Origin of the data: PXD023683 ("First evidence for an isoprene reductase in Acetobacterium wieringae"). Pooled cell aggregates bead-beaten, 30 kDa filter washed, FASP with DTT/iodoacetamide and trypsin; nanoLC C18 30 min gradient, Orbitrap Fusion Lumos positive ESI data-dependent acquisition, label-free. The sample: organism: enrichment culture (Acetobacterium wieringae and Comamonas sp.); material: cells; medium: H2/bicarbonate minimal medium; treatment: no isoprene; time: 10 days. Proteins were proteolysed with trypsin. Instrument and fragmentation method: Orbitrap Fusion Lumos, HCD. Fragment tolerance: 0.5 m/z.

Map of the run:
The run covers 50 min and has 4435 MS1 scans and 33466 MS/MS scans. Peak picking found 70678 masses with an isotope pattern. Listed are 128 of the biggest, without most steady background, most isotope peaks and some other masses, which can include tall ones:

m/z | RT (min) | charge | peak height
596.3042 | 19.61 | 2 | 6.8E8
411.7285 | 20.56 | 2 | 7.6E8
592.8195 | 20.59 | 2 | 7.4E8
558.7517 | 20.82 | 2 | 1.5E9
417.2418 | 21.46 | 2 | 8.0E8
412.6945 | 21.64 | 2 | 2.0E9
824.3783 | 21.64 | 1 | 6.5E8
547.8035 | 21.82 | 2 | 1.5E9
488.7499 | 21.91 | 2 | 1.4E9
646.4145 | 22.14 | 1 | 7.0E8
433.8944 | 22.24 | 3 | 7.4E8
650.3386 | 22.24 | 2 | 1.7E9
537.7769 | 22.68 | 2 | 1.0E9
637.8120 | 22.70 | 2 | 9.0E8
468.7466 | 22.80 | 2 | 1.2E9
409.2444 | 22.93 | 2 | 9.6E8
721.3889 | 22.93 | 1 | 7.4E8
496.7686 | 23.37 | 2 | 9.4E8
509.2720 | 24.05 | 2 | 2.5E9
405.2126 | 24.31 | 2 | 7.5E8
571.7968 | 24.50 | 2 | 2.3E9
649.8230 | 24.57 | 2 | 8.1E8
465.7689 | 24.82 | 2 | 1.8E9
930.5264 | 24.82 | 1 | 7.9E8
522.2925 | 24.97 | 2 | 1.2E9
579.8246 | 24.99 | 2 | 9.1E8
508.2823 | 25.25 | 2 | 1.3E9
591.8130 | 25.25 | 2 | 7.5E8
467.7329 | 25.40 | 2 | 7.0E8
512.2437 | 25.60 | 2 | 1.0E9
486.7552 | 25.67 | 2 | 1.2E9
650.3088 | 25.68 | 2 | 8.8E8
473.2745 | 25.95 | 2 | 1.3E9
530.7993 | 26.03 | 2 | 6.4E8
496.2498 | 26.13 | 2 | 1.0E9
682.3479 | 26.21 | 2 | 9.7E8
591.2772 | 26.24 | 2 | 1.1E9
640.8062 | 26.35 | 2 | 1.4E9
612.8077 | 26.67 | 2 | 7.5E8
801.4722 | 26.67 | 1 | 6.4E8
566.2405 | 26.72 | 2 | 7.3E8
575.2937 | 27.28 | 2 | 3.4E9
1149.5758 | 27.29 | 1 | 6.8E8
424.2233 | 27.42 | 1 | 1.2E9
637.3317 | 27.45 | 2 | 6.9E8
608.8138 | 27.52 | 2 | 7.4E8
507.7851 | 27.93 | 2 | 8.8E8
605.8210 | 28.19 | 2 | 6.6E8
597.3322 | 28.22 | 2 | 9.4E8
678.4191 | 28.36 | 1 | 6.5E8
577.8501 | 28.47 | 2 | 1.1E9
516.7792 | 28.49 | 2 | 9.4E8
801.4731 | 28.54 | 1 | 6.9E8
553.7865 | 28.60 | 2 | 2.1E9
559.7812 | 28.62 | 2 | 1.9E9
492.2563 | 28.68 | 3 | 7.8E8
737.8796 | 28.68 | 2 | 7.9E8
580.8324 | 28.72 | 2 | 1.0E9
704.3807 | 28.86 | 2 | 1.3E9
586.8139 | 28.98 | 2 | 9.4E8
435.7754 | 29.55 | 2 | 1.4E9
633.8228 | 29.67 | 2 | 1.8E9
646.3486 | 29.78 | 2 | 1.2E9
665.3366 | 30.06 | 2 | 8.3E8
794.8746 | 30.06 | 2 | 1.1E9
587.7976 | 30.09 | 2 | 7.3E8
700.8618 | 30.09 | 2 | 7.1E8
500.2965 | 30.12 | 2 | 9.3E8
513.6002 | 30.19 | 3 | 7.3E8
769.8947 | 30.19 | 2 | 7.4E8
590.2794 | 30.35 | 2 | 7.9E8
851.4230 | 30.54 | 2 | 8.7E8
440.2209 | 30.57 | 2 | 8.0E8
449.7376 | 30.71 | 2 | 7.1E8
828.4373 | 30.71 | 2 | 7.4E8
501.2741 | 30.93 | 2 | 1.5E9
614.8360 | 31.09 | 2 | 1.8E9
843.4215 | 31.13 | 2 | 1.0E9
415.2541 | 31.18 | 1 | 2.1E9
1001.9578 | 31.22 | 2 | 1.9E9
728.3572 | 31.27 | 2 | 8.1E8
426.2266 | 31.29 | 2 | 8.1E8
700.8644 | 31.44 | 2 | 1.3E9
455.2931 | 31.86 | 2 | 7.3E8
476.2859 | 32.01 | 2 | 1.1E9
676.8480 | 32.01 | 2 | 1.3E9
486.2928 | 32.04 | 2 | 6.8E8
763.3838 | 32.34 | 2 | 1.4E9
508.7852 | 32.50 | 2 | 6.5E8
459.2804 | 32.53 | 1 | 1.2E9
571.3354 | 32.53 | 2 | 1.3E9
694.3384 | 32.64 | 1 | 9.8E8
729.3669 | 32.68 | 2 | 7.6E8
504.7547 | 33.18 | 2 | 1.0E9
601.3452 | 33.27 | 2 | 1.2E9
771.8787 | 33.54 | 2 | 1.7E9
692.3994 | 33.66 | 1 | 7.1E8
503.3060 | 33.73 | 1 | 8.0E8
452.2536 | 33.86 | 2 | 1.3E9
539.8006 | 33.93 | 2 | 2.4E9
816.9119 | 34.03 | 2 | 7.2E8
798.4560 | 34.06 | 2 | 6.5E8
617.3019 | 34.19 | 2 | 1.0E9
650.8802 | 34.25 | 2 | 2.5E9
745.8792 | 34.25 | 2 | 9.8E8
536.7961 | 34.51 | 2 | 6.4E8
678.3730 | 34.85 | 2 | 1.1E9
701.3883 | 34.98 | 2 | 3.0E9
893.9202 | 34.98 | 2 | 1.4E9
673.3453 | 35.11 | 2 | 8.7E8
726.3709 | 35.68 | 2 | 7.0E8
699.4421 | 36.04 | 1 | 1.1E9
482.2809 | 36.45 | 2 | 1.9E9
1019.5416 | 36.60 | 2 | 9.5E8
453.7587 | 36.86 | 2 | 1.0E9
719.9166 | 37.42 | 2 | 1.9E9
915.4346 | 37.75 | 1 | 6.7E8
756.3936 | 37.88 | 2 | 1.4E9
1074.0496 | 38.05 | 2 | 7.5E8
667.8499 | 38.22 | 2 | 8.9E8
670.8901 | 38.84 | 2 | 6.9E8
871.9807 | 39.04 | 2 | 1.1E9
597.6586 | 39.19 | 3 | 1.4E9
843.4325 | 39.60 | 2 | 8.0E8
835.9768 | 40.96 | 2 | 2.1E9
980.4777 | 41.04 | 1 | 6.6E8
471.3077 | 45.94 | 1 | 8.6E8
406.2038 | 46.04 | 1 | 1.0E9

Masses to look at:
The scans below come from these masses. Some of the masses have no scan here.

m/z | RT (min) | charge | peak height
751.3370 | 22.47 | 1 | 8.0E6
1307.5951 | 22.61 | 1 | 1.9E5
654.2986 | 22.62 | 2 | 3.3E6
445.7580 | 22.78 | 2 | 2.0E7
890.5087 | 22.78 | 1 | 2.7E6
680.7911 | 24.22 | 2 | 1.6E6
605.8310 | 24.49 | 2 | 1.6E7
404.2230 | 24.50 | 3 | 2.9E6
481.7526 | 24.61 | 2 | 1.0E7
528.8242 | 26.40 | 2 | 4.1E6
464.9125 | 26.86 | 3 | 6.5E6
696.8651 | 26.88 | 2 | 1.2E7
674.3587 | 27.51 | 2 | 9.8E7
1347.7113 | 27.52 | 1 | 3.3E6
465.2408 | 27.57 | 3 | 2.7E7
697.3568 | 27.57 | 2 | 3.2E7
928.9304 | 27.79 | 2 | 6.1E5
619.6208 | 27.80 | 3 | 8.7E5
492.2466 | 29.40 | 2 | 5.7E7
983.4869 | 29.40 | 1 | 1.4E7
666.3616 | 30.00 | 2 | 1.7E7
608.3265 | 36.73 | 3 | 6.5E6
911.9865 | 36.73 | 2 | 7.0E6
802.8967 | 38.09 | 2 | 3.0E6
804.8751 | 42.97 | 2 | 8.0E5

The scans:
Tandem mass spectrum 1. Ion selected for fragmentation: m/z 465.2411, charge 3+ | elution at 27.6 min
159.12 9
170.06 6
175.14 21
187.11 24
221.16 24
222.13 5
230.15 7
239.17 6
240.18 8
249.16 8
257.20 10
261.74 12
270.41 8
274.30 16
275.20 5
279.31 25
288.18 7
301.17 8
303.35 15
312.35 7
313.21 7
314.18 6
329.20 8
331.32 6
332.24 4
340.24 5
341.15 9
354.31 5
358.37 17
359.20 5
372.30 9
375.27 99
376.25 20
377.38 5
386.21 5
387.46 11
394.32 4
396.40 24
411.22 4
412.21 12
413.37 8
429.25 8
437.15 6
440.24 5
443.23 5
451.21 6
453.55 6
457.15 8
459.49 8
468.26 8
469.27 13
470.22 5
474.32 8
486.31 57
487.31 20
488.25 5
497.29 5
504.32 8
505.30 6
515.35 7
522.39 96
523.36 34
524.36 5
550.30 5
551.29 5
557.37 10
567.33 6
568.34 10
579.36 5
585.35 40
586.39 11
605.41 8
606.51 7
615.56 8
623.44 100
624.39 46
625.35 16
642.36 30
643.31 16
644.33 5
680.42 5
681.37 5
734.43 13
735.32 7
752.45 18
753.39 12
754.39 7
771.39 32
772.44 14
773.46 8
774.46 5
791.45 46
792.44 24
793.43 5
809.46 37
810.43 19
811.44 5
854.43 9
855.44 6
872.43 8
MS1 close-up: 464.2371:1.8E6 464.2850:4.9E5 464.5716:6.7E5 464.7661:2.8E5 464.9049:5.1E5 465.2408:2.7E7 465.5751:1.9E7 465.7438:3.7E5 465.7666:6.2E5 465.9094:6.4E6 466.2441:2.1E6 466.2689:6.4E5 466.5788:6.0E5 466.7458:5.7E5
Proposed sequence: KQN[Deamidated]GGVGETFTVR
Assignment confidence: almost certain, 98%
Fragment ions:
175.14,y1
274.30,y2
375.27,y3
522.39,y4
261.74,y4(2+)
623.44,y5
752.45,y6
809.46,y7
257.20,b2
372.30,b3
429.25,b4
486.31,b5
585.35,b6
642.36,b7
771.39,b8
386.21,b8(2+)
872.43,b9
504.32,y4-H2O
605.41,y5-H2O
734.43,y6-H2O
396.40,y7-H2O(2+)
239.17,b2-H2O
240.18,b2-NH3
411.22,b4-H2O
412.21,b4-NH3
468.26,b5-H2O
469.27,b5-NH3
567.33,b6-H2O
854.43,b9-H2O
376.25,y3 13C
470.22,b5-NH3 13C
487.31,b5 13C
523.36,y4 13C
586.39,b6 13C
624.39,y5 13C
643.31,b7 13C
735.32,y6-H2O 13C
772.44,b8 13C
810.43,y7 13C

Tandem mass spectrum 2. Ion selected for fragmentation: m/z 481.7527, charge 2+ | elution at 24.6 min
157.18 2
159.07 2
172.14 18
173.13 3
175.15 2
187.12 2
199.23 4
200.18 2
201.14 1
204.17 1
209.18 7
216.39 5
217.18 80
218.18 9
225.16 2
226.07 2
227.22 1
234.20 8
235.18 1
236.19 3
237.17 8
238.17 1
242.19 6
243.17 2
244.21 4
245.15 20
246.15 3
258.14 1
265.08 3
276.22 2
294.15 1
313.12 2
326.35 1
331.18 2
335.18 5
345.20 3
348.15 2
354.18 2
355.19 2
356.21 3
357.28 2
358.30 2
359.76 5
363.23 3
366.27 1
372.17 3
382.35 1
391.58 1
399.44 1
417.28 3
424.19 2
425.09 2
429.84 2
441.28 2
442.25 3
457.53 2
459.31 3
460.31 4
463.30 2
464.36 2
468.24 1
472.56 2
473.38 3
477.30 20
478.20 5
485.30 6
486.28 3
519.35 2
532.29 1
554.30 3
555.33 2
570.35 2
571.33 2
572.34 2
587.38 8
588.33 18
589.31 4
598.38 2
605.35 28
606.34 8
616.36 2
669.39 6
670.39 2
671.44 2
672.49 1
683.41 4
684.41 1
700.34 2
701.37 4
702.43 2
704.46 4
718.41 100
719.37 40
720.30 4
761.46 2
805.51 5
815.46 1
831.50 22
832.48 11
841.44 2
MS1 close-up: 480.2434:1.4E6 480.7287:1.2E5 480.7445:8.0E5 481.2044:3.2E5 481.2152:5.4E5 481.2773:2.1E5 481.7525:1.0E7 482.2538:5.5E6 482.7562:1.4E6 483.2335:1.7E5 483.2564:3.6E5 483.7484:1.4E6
Proposed sequence: MIIQNESK
Assignment confidence: almost certain, 99%
Fragment ions:
234.20,y2
363.23,y3
477.30,y4
605.35,y5
718.41,y6
831.50,y7
245.15,b2
345.20,y3-H2O
459.31,y4-H2O
587.38,y5-H2O
588.33,y5-NH3
217.18,a2
572.34,a5
478.20,y4 13C
589.31,y5-NH3 13C
606.34,y5 13C
719.37,y6 13C
832.48,y7 13C

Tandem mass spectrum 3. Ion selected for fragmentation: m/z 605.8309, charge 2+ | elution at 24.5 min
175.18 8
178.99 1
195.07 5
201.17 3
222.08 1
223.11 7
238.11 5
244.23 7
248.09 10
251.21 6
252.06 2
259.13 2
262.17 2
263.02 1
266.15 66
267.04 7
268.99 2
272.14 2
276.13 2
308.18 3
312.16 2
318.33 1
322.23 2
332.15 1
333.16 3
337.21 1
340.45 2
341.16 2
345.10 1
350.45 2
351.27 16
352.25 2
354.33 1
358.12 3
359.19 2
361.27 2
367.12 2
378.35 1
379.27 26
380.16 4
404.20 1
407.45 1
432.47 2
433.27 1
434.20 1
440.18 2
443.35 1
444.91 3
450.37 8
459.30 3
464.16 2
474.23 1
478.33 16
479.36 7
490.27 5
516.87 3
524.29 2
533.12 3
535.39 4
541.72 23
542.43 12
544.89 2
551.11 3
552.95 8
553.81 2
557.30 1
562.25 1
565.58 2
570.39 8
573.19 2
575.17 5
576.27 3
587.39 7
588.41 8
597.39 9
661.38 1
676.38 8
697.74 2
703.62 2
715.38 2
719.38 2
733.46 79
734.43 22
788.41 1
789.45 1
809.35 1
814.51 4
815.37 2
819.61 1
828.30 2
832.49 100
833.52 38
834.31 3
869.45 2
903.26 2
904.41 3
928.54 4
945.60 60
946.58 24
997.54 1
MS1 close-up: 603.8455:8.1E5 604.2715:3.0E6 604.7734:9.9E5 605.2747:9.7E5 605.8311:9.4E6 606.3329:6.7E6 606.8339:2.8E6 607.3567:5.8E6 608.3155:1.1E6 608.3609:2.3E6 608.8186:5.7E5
Proposed sequence: AGHLVGTTVAER
Assignment confidence: almost certain, 99%
Fragment ions:
175.18,y1
676.38,y6
733.46,y7
832.49,y8
945.60,y9
541.72,y10(2+)
570.39,y11(2+)
266.15,b3
379.27,b4
478.33,b5
535.39,b6
715.38,y7-H2O
814.51,y8-H2O
928.54,y9-NH3
248.09,b3-H2O
719.38,b8-H2O
238.11,a3
351.27,a4
450.37,a5
380.16,b4 13C
479.36,b5 13C
734.43,y7 13C
815.37,y8-H2O 13C
833.52,y8 13C
946.58,y9 13C

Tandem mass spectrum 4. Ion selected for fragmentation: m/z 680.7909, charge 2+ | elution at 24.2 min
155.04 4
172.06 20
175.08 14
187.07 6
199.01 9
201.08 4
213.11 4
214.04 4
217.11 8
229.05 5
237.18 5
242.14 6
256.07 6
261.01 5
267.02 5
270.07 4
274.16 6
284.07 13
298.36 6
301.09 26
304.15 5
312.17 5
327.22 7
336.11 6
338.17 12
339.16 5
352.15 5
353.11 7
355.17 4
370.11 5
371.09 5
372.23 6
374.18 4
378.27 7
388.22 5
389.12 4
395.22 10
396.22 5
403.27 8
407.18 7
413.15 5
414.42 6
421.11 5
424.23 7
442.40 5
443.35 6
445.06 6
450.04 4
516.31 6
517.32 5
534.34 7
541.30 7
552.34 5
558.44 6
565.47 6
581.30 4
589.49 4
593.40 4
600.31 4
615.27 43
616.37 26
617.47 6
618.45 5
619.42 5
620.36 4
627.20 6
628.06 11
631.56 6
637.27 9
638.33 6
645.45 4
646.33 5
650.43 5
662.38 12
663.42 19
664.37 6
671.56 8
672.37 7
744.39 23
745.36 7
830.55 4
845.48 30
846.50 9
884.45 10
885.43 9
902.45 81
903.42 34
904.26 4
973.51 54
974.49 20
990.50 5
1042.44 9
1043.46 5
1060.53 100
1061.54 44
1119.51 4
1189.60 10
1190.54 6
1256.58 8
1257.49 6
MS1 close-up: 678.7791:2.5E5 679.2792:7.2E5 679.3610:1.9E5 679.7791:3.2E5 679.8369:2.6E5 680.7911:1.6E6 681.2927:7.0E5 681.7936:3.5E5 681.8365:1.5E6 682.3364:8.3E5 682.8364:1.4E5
Proposed sequence: NGESAGTEGYGYR
Assignment confidence: almost certain, 99%
Fragment ions:
175.08,y1
338.17,y2
395.22,y3
558.44,y4
615.27,y5
744.39,y6
845.48,y7
902.45,y8
973.51,y9
1060.53,y10
1189.60,y11
172.06,b2
301.09,b3
388.22,b4
516.31,b6
378.27,y3-NH3
541.30,y4-NH3
884.45,y8-H2O
1042.44,y10-H2O
155.04,b2-NH3
284.07,b3-NH3
370.11,b4-H2O
371.09,b4-NH3
600.31,b7-NH3
745.36,y6 13C
846.50,y7 13C
903.42,y8 13C
974.49,y9 13C
1061.54,y10 13C
1190.54,y11 13C

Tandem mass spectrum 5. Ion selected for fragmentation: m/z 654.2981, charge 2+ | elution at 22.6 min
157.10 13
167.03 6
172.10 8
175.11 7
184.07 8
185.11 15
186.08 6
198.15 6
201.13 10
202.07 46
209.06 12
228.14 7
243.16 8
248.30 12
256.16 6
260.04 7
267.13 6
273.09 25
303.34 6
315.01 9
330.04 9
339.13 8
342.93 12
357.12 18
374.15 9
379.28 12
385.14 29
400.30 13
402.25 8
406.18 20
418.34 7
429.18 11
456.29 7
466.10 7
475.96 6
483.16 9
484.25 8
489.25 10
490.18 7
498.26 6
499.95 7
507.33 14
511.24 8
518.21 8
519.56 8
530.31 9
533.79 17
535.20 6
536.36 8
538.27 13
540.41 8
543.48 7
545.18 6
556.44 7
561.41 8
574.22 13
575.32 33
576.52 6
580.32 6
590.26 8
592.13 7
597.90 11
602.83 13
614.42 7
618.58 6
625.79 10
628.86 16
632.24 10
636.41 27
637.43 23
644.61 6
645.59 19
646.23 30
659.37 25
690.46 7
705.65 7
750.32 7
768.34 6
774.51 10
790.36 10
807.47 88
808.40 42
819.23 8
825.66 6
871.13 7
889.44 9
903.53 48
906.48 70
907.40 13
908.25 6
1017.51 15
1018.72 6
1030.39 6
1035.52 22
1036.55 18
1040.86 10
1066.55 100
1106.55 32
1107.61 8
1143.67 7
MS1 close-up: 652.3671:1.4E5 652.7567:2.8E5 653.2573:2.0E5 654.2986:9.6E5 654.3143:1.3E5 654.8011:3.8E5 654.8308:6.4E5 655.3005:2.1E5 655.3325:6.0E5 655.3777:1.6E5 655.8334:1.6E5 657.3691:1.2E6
Proposed sequence: SNAEVGNEQMTK
Assignment confidence: almost certain, 99%
Fragment ions:
248.30,y2
379.28,y3
507.33,y4
636.41,y5
750.32,y6
807.47,y7
906.48,y8
1035.52,y9
1106.55,y10
202.07,b2
273.09,b3
402.25,b4
489.25,y4-H2O
790.36,y7-NH3
889.44,y8-NH3
1017.51,y9-H2O
184.07,b2-H2O
185.11,b2-NH3
256.16,b3-NH3
385.14,b4-NH3
483.16,b5-H2O
540.41,b6-H2O
374.15,a4
530.31,a6
645.59,precursor-H2O(2+)
808.40,y7 13C
907.40,y8 13C
1036.55,y9 13C
1107.61,y10 13C

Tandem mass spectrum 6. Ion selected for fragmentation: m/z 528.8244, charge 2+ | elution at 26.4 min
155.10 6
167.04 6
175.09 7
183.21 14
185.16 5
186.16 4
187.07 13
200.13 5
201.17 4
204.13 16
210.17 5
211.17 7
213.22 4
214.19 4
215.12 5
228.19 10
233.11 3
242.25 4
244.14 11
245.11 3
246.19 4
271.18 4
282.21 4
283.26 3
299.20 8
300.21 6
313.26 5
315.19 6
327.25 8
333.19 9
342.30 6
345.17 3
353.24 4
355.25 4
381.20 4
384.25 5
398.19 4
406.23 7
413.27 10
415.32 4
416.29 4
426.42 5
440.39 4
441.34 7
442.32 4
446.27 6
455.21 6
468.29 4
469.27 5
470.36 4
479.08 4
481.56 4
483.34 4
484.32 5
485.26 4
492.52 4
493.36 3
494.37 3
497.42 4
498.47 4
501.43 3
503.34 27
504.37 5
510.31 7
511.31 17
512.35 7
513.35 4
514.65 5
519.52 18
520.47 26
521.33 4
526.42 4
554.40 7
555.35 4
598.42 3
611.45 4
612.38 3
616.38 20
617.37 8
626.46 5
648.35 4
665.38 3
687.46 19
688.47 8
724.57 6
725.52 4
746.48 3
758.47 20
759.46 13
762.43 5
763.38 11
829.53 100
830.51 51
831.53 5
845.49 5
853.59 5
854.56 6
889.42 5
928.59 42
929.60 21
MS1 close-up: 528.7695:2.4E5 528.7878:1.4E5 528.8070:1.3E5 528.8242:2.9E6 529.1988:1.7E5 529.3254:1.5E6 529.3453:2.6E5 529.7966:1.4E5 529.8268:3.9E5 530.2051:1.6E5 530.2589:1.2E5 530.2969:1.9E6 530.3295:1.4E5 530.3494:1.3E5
Proposed sequence: KVAAAIGLEGK
Assignment confidence: almost certain, 99%
Fragment ions:
204.13,y2
333.19,y3
446.27,y4
503.34,y5
616.38,y6
687.46,y7
758.47,y8
829.53,y9
928.59,y10
228.19,b2
299.20,b3
441.34,b5
554.40,b6
611.45,b7
724.57,b8
853.59,b9
187.07,y2-NH3
315.19,y3-H2O
598.42,y6-H2O
210.17,b2-H2O
211.17,b2-NH3
282.21,b3-NH3
353.24,b4-NH3
342.30,a4
413.27,a5
504.37,y5 13C
617.37,y6 13C
688.47,y7 13C
759.46,y8 13C
830.51,y9 13C
929.60,y10 13C

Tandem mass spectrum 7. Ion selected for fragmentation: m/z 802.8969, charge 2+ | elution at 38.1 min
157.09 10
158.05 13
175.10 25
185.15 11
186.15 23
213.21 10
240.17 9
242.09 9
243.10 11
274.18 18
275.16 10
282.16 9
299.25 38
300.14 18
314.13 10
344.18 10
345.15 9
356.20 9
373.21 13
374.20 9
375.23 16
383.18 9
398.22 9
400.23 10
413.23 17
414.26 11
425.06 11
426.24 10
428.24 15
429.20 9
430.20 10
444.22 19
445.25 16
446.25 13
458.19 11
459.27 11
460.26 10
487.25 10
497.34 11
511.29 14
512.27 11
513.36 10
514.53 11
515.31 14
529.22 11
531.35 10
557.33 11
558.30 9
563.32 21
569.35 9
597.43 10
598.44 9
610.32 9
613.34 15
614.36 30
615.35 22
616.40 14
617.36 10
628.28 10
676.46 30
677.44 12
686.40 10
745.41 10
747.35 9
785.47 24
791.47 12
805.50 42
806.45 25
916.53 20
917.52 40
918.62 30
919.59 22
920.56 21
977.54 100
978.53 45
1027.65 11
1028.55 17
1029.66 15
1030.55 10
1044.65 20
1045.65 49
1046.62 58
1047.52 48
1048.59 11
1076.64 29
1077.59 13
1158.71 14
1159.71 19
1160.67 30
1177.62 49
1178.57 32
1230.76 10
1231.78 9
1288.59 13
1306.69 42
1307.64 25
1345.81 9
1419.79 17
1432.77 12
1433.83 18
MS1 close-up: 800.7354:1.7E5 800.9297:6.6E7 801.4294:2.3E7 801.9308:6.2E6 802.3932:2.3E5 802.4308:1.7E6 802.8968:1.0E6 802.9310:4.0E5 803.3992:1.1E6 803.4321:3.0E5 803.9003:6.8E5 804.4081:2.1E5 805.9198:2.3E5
Proposed sequence: NALETVGEDIGMSIR
Assignment confidence: highly likely, 90%
Fragment ions:
175.10,y1
375.23,y3
563.32,y5
676.46,y6
791.47,y7
920.56,y8
977.54,y9
1076.64,y10
1177.62,y11
1306.69,y12
1419.79,y13
186.15,b2
299.25,b3
428.24,b4
529.22,b5
628.28,b6
1230.76,b12
282.16,b3-NH3
511.29,b5-H2O
610.32,b6-H2O
400.23,a4
677.44,y6 13C
978.53,y9 13C
1077.59,y10 13C
1178.57,y11 13C
1231.78,b12 13C
1307.64,y12 13C

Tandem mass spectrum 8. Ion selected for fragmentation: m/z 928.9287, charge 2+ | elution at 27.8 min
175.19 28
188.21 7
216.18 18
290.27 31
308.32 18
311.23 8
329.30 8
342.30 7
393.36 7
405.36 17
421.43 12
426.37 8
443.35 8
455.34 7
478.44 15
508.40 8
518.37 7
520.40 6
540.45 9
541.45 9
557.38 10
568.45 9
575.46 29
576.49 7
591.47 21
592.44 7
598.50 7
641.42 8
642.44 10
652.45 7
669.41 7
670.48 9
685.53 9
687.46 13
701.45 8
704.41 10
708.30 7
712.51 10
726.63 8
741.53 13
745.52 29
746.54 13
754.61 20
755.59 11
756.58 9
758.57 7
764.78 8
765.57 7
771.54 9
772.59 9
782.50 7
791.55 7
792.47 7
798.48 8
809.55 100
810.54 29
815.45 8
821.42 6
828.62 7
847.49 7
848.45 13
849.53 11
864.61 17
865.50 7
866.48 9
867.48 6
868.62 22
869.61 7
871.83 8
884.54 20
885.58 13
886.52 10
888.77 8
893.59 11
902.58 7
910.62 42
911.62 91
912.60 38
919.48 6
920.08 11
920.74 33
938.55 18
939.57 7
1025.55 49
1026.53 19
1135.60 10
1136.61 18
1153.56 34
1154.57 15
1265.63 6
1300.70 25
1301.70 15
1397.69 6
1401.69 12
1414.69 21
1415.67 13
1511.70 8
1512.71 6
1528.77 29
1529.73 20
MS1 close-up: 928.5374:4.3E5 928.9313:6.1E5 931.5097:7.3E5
Proposed sequence: NTLNNFQSEPHGIDDR
Assignment confidence: almost certain, 99%
Fragment ions:
175.19,y1
290.27,y2
405.36,y3
518.37,y4
575.46,y5
712.51,y6
809.55,y7
938.55,y8
1025.55,y9
1153.56,y10
1300.70,y11
1414.69,y12
1528.77,y13
821.42,y14(2+)
216.18,b2
329.30,b3
443.35,b4
557.38,b5
704.41,b6
919.48,b8
670.48,b12(2+)
791.55,y7-H2O
1135.60,y10-H2O
1136.61,y10-NH3
1397.69,y12-NH3
1511.70,y13-NH3
311.23,b3-H2O
426.37,b4-NH3
687.46,b6-NH3
815.45,b7-NH3
902.58,b8-NH3
1265.63,b11-NH3
188.21,a2
920.08,precursor-H2O(2+)
576.49,y5 13C
810.54,y7 13C
939.57,y8 13C
1026.53,y9 13C
1154.57,y10 13C
1301.70,y11 13C
1415.67,y12 13C
1512.71,y13-NH3 13C
1529.73,y13 13C

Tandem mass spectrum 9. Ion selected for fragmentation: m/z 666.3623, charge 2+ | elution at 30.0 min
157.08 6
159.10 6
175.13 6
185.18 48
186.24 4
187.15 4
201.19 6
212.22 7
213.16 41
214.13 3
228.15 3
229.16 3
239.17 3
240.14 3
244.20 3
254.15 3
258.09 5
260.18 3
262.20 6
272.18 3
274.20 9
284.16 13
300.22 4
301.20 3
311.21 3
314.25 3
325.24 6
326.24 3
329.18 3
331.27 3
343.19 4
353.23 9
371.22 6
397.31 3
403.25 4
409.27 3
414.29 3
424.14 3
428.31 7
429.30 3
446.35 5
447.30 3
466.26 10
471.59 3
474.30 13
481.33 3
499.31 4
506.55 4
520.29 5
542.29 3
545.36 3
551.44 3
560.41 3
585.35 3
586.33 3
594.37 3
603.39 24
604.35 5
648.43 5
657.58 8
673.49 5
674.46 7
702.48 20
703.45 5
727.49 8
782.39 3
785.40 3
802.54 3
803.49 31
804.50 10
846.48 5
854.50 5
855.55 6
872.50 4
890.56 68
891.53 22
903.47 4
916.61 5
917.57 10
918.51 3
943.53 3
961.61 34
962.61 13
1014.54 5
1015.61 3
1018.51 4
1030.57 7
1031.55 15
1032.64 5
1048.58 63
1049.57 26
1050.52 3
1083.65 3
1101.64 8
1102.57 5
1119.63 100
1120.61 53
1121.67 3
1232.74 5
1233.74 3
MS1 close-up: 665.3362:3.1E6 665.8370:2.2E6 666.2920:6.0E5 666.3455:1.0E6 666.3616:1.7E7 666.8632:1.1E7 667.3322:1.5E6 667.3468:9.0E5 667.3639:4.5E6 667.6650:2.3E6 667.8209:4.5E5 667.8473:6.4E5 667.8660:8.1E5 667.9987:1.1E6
Proposed sequence: VLASASTVEAEVR
Assignment confidence: almost certain, 99%
Fragment ions:
175.13,y1
274.20,y2
403.25,y3
474.30,y4
603.39,y5
702.48,y6
803.49,y7
890.56,y8
961.61,y9
1048.58,y10
1119.63,y11
1232.74,y12
213.16,b2
284.16,b3
371.22,b4
585.35,y5-H2O
872.50,y8-H2O
943.53,y9-H2O
1031.55,y10-NH3
1101.64,y11-H2O
353.23,b4-H2O
185.18,a2
414.29,a5
657.58,precursor-H2O(2+)
604.35,y5 13C
703.45,y6 13C
804.50,y7 13C
891.53,y8 13C
962.61,y9 13C
1032.64,y10-NH3 13C
1049.57,y10 13C
1120.61,y11 13C
1233.74,y12 13C

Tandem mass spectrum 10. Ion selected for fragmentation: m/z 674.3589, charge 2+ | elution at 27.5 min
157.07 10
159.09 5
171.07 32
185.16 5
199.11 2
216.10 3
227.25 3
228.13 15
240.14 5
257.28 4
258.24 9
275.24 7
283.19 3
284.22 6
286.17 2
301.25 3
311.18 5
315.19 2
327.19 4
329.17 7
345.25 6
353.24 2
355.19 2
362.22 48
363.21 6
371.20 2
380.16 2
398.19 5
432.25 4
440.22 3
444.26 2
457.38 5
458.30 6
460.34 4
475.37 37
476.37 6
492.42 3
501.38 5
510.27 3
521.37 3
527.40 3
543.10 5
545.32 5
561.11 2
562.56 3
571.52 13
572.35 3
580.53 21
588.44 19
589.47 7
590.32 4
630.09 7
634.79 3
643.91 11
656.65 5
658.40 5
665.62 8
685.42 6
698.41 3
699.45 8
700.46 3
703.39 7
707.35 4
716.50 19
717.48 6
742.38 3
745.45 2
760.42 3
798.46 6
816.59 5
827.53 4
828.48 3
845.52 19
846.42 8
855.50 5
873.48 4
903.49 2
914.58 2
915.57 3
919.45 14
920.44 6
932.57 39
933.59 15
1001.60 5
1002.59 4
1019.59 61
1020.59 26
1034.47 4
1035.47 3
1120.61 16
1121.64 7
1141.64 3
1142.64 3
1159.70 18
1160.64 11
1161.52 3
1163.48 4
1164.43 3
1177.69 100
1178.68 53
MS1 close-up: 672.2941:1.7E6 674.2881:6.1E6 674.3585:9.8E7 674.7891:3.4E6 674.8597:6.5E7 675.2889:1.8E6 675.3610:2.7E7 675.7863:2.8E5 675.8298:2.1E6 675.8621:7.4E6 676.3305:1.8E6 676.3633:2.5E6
Proposed sequence: AVGTSSEQILSQK
Assignment confidence: almost certain, 99%
Fragment ions:
275.24,y2
362.22,y3
475.37,y4
588.44,y5
716.50,y6
845.52,y7
932.57,y8
1019.59,y9
1120.61,y10
1177.69,y11
171.07,b2
228.13,b3
329.17,b4
760.42,b8
873.48,b9
258.24,y2-NH3
345.25,y3-NH3
699.45,y6-NH3
827.53,y7-H2O
914.58,y8-H2O
915.57,y8-NH3
1001.60,y9-H2O
1159.70,y11-H2O
580.53,y11-H2O(2+)
311.18,b4-H2O
398.19,b5-H2O
742.38,b8-H2O
855.50,b9-H2O
301.25,a4
665.62,precursor-H2O(2+)
363.21,y3 13C
476.37,y4 13C
700.46,y6-NH3 13C
717.48,y6 13C
846.42,y7 13C
933.59,y8 13C
1020.59,y9 13C
1121.64,y10 13C
1178.68,y11 13C

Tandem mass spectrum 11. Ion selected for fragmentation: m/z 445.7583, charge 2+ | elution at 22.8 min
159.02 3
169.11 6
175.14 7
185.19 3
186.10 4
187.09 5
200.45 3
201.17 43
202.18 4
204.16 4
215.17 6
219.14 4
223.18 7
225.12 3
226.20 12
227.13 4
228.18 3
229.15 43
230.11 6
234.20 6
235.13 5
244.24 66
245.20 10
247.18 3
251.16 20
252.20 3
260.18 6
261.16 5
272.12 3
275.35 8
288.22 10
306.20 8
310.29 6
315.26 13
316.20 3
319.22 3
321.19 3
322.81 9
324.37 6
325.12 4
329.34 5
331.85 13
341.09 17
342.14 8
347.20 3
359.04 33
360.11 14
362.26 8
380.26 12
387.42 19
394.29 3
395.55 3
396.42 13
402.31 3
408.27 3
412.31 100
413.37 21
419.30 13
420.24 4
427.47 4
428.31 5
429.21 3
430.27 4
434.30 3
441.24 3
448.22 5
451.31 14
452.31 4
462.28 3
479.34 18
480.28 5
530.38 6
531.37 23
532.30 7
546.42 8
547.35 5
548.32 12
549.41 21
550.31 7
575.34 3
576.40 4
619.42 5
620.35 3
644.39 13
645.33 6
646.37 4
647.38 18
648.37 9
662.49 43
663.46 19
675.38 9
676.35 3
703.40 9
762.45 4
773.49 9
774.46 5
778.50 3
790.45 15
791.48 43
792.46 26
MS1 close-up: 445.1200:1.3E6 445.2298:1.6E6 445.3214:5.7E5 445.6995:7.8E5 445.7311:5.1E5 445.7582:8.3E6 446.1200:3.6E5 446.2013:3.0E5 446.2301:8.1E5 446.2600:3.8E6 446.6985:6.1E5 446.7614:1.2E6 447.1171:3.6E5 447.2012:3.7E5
Proposed sequence: VELHPAPK
Assignment confidence: almost certain, 99%
Fragment ions:
244.24,y2
315.26,y3
412.31,y4
549.41,y5
275.35,y5(2+)
662.49,y6
331.85,y6(2+)
791.48,y7
396.42,y7(2+)
229.15,b2
479.34,b4
576.40,b5
647.38,b6
226.20,y2-H2O
773.49,y7-H2O
201.17,a2
451.31,a4
413.37,y4 13C
480.28,b4 13C
550.31,y5 13C
648.37,b6 13C
663.46,y6 13C
792.46,y7 13C

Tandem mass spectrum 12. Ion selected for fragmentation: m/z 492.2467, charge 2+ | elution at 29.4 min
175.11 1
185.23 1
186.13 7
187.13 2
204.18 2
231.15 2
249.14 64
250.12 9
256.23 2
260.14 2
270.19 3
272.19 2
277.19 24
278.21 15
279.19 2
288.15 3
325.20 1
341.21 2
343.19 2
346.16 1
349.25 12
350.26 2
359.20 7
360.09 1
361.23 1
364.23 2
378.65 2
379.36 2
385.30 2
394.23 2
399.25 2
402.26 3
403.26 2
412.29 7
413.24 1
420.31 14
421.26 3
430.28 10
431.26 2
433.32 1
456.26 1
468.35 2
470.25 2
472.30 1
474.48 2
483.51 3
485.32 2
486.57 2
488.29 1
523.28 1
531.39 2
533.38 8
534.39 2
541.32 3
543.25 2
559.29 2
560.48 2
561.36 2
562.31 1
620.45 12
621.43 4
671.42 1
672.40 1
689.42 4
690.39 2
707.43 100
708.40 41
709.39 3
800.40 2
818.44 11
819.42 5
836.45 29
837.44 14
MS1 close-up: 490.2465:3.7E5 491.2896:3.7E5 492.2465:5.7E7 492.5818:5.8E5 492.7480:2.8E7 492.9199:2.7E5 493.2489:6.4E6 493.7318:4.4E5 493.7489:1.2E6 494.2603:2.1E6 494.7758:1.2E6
Proposed sequence: FESSLAAMK
Assignment confidence: almost certain, 99%
Fragment ions:
278.21,y2
349.25,y3
420.31,y4
533.38,y5
620.45,y6
707.43,y7
836.45,y8
277.19,b2
837.44,b8
402.26,y4-H2O
689.42,y7-H2O
818.44,y8-H2O
249.14,a2
350.26,y3 13C
421.26,y4 13C
534.39,y5 13C
621.43,y6 13C
708.40,y7 13C

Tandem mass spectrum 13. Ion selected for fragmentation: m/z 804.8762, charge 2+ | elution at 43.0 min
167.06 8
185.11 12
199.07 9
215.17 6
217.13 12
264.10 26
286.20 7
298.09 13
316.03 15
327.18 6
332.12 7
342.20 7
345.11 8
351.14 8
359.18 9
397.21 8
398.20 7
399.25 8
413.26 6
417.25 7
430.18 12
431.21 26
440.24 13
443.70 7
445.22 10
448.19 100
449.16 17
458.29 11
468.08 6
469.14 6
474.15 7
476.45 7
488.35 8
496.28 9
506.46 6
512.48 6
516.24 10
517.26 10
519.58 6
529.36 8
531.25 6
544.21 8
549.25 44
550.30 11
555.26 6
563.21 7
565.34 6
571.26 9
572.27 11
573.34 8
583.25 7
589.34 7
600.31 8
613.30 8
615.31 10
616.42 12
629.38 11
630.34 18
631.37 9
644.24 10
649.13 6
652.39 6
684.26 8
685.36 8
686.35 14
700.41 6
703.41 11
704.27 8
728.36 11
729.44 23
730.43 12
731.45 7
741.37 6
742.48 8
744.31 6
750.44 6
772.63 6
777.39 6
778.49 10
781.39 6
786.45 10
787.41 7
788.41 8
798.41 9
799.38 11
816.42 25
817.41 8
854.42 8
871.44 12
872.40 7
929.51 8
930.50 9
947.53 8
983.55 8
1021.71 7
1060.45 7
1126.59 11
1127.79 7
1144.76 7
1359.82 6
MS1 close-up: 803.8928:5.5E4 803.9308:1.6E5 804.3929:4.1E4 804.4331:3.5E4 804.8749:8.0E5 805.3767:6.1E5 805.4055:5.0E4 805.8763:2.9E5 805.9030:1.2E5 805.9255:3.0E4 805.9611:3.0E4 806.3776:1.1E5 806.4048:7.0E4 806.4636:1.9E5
Proposed sequence: SEAGLMNLMLTPSMN
Assignment confidence: almost certain, 99%
Fragment ions:
264.10,y2
351.14,y3
448.19,y4
549.25,y5
217.13,b2
345.11,b4
458.29,b5
589.34,b6
703.41,b7
816.42,b8
947.53,b9
1060.45,b10
431.21,y4-NH3
531.25,y5-H2O
644.24,y6-H2O
199.07,b2-H2O
327.18,b4-H2O
440.24,b5-H2O
571.26,b6-H2O
685.36,b7-H2O
686.35,b7-NH3
798.41,b8-H2O
799.38,b8-NH3
929.51,b9-H2O
930.50,b9-NH3
788.41,a8
430.18,y4-H2O or a5
449.16,y4 13C
550.30,y5 13C
817.41,b8 13C

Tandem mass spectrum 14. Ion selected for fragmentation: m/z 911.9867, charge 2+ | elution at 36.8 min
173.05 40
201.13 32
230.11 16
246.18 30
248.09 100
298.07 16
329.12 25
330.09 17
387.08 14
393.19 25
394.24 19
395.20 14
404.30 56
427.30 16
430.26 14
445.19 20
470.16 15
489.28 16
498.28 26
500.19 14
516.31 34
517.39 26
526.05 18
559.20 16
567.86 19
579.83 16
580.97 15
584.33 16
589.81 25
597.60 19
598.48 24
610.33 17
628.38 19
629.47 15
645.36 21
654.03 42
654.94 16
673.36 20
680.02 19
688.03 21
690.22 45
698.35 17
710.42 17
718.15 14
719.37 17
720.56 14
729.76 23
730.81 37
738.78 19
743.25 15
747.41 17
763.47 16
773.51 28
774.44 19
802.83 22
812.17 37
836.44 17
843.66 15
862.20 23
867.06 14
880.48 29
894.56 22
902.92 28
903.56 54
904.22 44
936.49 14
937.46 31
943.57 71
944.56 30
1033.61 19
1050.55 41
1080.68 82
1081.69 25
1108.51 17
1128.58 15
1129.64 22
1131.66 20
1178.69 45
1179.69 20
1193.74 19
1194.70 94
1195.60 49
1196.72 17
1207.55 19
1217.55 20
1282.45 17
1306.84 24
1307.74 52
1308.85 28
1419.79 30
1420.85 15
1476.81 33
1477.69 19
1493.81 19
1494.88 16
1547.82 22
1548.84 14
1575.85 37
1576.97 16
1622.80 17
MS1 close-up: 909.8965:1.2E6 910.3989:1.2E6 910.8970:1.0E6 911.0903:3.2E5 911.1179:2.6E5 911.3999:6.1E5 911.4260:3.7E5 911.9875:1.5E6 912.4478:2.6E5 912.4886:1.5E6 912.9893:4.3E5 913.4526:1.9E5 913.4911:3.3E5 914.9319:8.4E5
Proposed sequence: TVEDAINHGLQQLGVTK
Assignment confidence: almost certain, 99%
Fragment ions:
248.09,y2
404.30,y4
517.39,y5
645.36,y6
773.51,y7
943.57,y9
1080.68,y10
1194.70,y11
1307.74,y12
690.22,y13(2+)
1493.81,y14
747.41,y14(2+)
1622.80,y15
812.17,y15(2+)
201.13,b2
445.19,b4
516.31,b5
743.25,b7
880.48,b8
937.46,b9
1050.55,b10
1178.69,b11
654.03,b12(2+)
1419.79,b13
1476.81,b14
1575.85,b15
628.38,y6-NH3
427.30,b4-H2O
498.28,b5-H2O
1033.61,b10-NH3
173.05,a2
1547.82,a15
902.92,precursor-H2O(2+)
944.56,y9 13C
1081.69,y10 13C
1179.69,b11 13C
1195.60,y11 13C
1308.85,y12 13C
1420.85,b13 13C
1477.69,b14 13C
1494.88,y14 13C
1576.97,b15 13C

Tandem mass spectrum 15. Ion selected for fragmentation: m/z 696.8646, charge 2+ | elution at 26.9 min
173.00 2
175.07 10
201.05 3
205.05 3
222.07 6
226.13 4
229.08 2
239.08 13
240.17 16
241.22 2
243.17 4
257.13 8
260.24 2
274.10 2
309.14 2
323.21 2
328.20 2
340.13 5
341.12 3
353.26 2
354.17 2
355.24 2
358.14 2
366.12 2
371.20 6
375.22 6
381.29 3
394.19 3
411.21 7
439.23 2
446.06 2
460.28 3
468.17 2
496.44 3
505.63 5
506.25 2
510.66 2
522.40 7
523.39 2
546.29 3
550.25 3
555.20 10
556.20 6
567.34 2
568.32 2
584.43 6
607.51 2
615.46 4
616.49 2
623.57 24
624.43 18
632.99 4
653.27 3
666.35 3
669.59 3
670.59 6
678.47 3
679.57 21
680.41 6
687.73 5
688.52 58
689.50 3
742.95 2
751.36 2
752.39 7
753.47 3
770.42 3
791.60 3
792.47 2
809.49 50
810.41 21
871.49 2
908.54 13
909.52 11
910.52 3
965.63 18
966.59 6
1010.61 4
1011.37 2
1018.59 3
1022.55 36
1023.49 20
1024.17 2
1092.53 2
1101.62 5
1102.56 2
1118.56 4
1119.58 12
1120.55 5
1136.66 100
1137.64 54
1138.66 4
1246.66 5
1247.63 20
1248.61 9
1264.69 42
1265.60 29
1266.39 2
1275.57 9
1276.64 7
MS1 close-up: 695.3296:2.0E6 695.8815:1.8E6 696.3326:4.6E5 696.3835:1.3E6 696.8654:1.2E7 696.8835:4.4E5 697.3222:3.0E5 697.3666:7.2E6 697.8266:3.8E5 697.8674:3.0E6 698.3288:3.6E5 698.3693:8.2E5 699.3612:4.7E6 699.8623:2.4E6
Relative to scan 1, the neutral mass is about 0.99 Da lighter. Recurring here: scan 1's y1, y3, y4 and y7.
Proposed sequence: KQNGGVGETFTVR
Assignment confidence: almost certain, 99%
Fragment ions:
175.07,y1
375.22,y3
522.40,y4
809.49,y7
908.54,y8
965.63,y9
1022.55,y10
1136.66,y11
1264.69,y12
371.20,b3
584.43,b6
770.42,b8
871.49,b9
1018.59,b10
1119.58,b11
1118.56,y11-H2O
1246.66,y12-H2O
1247.63,y12-NH3
239.08,b2-H2O
240.17,b2-NH3
353.26,b3-H2O
411.21,b4-NH3
468.17,b5-NH3
567.34,b6-NH3
1101.62,b11-H2O
523.39,y4 13C
810.41,y7 13C
966.59,y9 13C
1023.49,y10 13C
1120.55,b11 13C
1137.64,y11 13C
1248.61,y12-NH3 13C
1265.60,y12 13C

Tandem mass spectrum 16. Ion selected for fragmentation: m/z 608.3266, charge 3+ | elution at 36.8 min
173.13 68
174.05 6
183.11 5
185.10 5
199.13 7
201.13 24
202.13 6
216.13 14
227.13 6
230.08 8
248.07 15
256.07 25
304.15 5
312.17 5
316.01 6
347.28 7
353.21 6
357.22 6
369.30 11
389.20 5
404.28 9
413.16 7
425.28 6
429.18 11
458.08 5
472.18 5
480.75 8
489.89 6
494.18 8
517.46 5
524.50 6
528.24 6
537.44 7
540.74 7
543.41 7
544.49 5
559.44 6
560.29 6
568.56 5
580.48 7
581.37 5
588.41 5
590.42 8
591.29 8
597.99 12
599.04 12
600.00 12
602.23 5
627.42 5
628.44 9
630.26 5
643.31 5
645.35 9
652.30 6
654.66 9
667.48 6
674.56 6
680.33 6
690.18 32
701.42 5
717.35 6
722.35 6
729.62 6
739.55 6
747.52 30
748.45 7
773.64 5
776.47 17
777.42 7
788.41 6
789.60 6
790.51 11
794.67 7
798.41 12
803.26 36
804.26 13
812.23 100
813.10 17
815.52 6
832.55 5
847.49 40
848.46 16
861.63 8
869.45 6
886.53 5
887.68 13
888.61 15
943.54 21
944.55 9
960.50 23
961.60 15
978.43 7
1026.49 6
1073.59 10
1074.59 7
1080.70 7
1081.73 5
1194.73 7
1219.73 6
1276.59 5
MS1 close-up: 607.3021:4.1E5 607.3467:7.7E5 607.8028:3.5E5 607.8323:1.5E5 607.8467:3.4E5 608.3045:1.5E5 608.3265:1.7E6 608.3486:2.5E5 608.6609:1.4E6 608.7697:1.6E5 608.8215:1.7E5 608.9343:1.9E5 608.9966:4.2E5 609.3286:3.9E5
The same neutral mass as scan 14, at another charge and at about the same time. Recurring here: that scan's y4, y6, y9, y10, y11, y13(2+), y14(2+) and y15(2+).
Proposed sequence: TVEDAINHGLQQLGVTK
Assignment confidence: almost certain, 99%
Fragment ions:
248.07,y2
347.28,y3
404.28,y4
645.35,y6
886.53,y8
943.54,y9
1080.70,y10
1194.73,y11
597.99,y11(2+)
654.66,y12(2+)
690.18,y13(2+)
747.52,y14(2+)
812.23,y15(2+)
861.63,y16(2+)
201.13,b2
788.41,b15(2+)
230.08,y2-H2O
627.42,y6-H2O
628.44,y6-NH3
183.11,b2-H2O
312.17,b3-H2O
173.13,a2
803.26,y15-H2O(2+) or y15-NH3(2+)
944.55,y9 13C
1081.73,y10 13C

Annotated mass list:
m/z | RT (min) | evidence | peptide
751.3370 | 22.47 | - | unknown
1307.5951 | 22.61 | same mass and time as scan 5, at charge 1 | SNAEVGNEQMTK
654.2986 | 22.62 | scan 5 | SNAEVGNEQMTK
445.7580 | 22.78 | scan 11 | VELHPAPK
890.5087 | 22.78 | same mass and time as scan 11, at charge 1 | VELHPAPK
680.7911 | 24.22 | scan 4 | NGESAGTEGYGYR
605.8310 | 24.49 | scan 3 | AGHLVGTTVAER
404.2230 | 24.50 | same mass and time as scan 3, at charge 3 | AGHLVGTTVAER
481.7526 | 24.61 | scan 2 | MIIQNESK
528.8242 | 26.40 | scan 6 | KVAAAIGLEGK
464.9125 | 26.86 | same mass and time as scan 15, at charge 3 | KQNGGVGETFTVR
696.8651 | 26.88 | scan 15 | KQNGGVGETFTVR
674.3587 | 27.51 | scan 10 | AVGTSSEQILSQK
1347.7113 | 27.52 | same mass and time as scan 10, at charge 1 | AVGTSSEQILSQK
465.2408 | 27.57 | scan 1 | KQN[Deamidated]GGVGETFTVR
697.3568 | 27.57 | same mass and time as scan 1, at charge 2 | KQN[Deamidated]GGVGETFTVR
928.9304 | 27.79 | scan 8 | NTLNNFQSEPHGIDDR
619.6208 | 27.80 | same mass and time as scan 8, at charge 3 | NTLNNFQSEPHGIDDR
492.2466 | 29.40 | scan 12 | FESSLAAMK
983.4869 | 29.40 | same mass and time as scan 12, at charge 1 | FESSLAAMK
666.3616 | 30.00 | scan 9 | VLASASTVEAEVR
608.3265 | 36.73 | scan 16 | TVEDAINHGLQQLGVTK
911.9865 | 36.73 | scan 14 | TVEDAINHGLQQLGVTK
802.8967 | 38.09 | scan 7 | NALETVGEDIGMSIR
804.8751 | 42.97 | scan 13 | SEAGLMNLMLTPSMN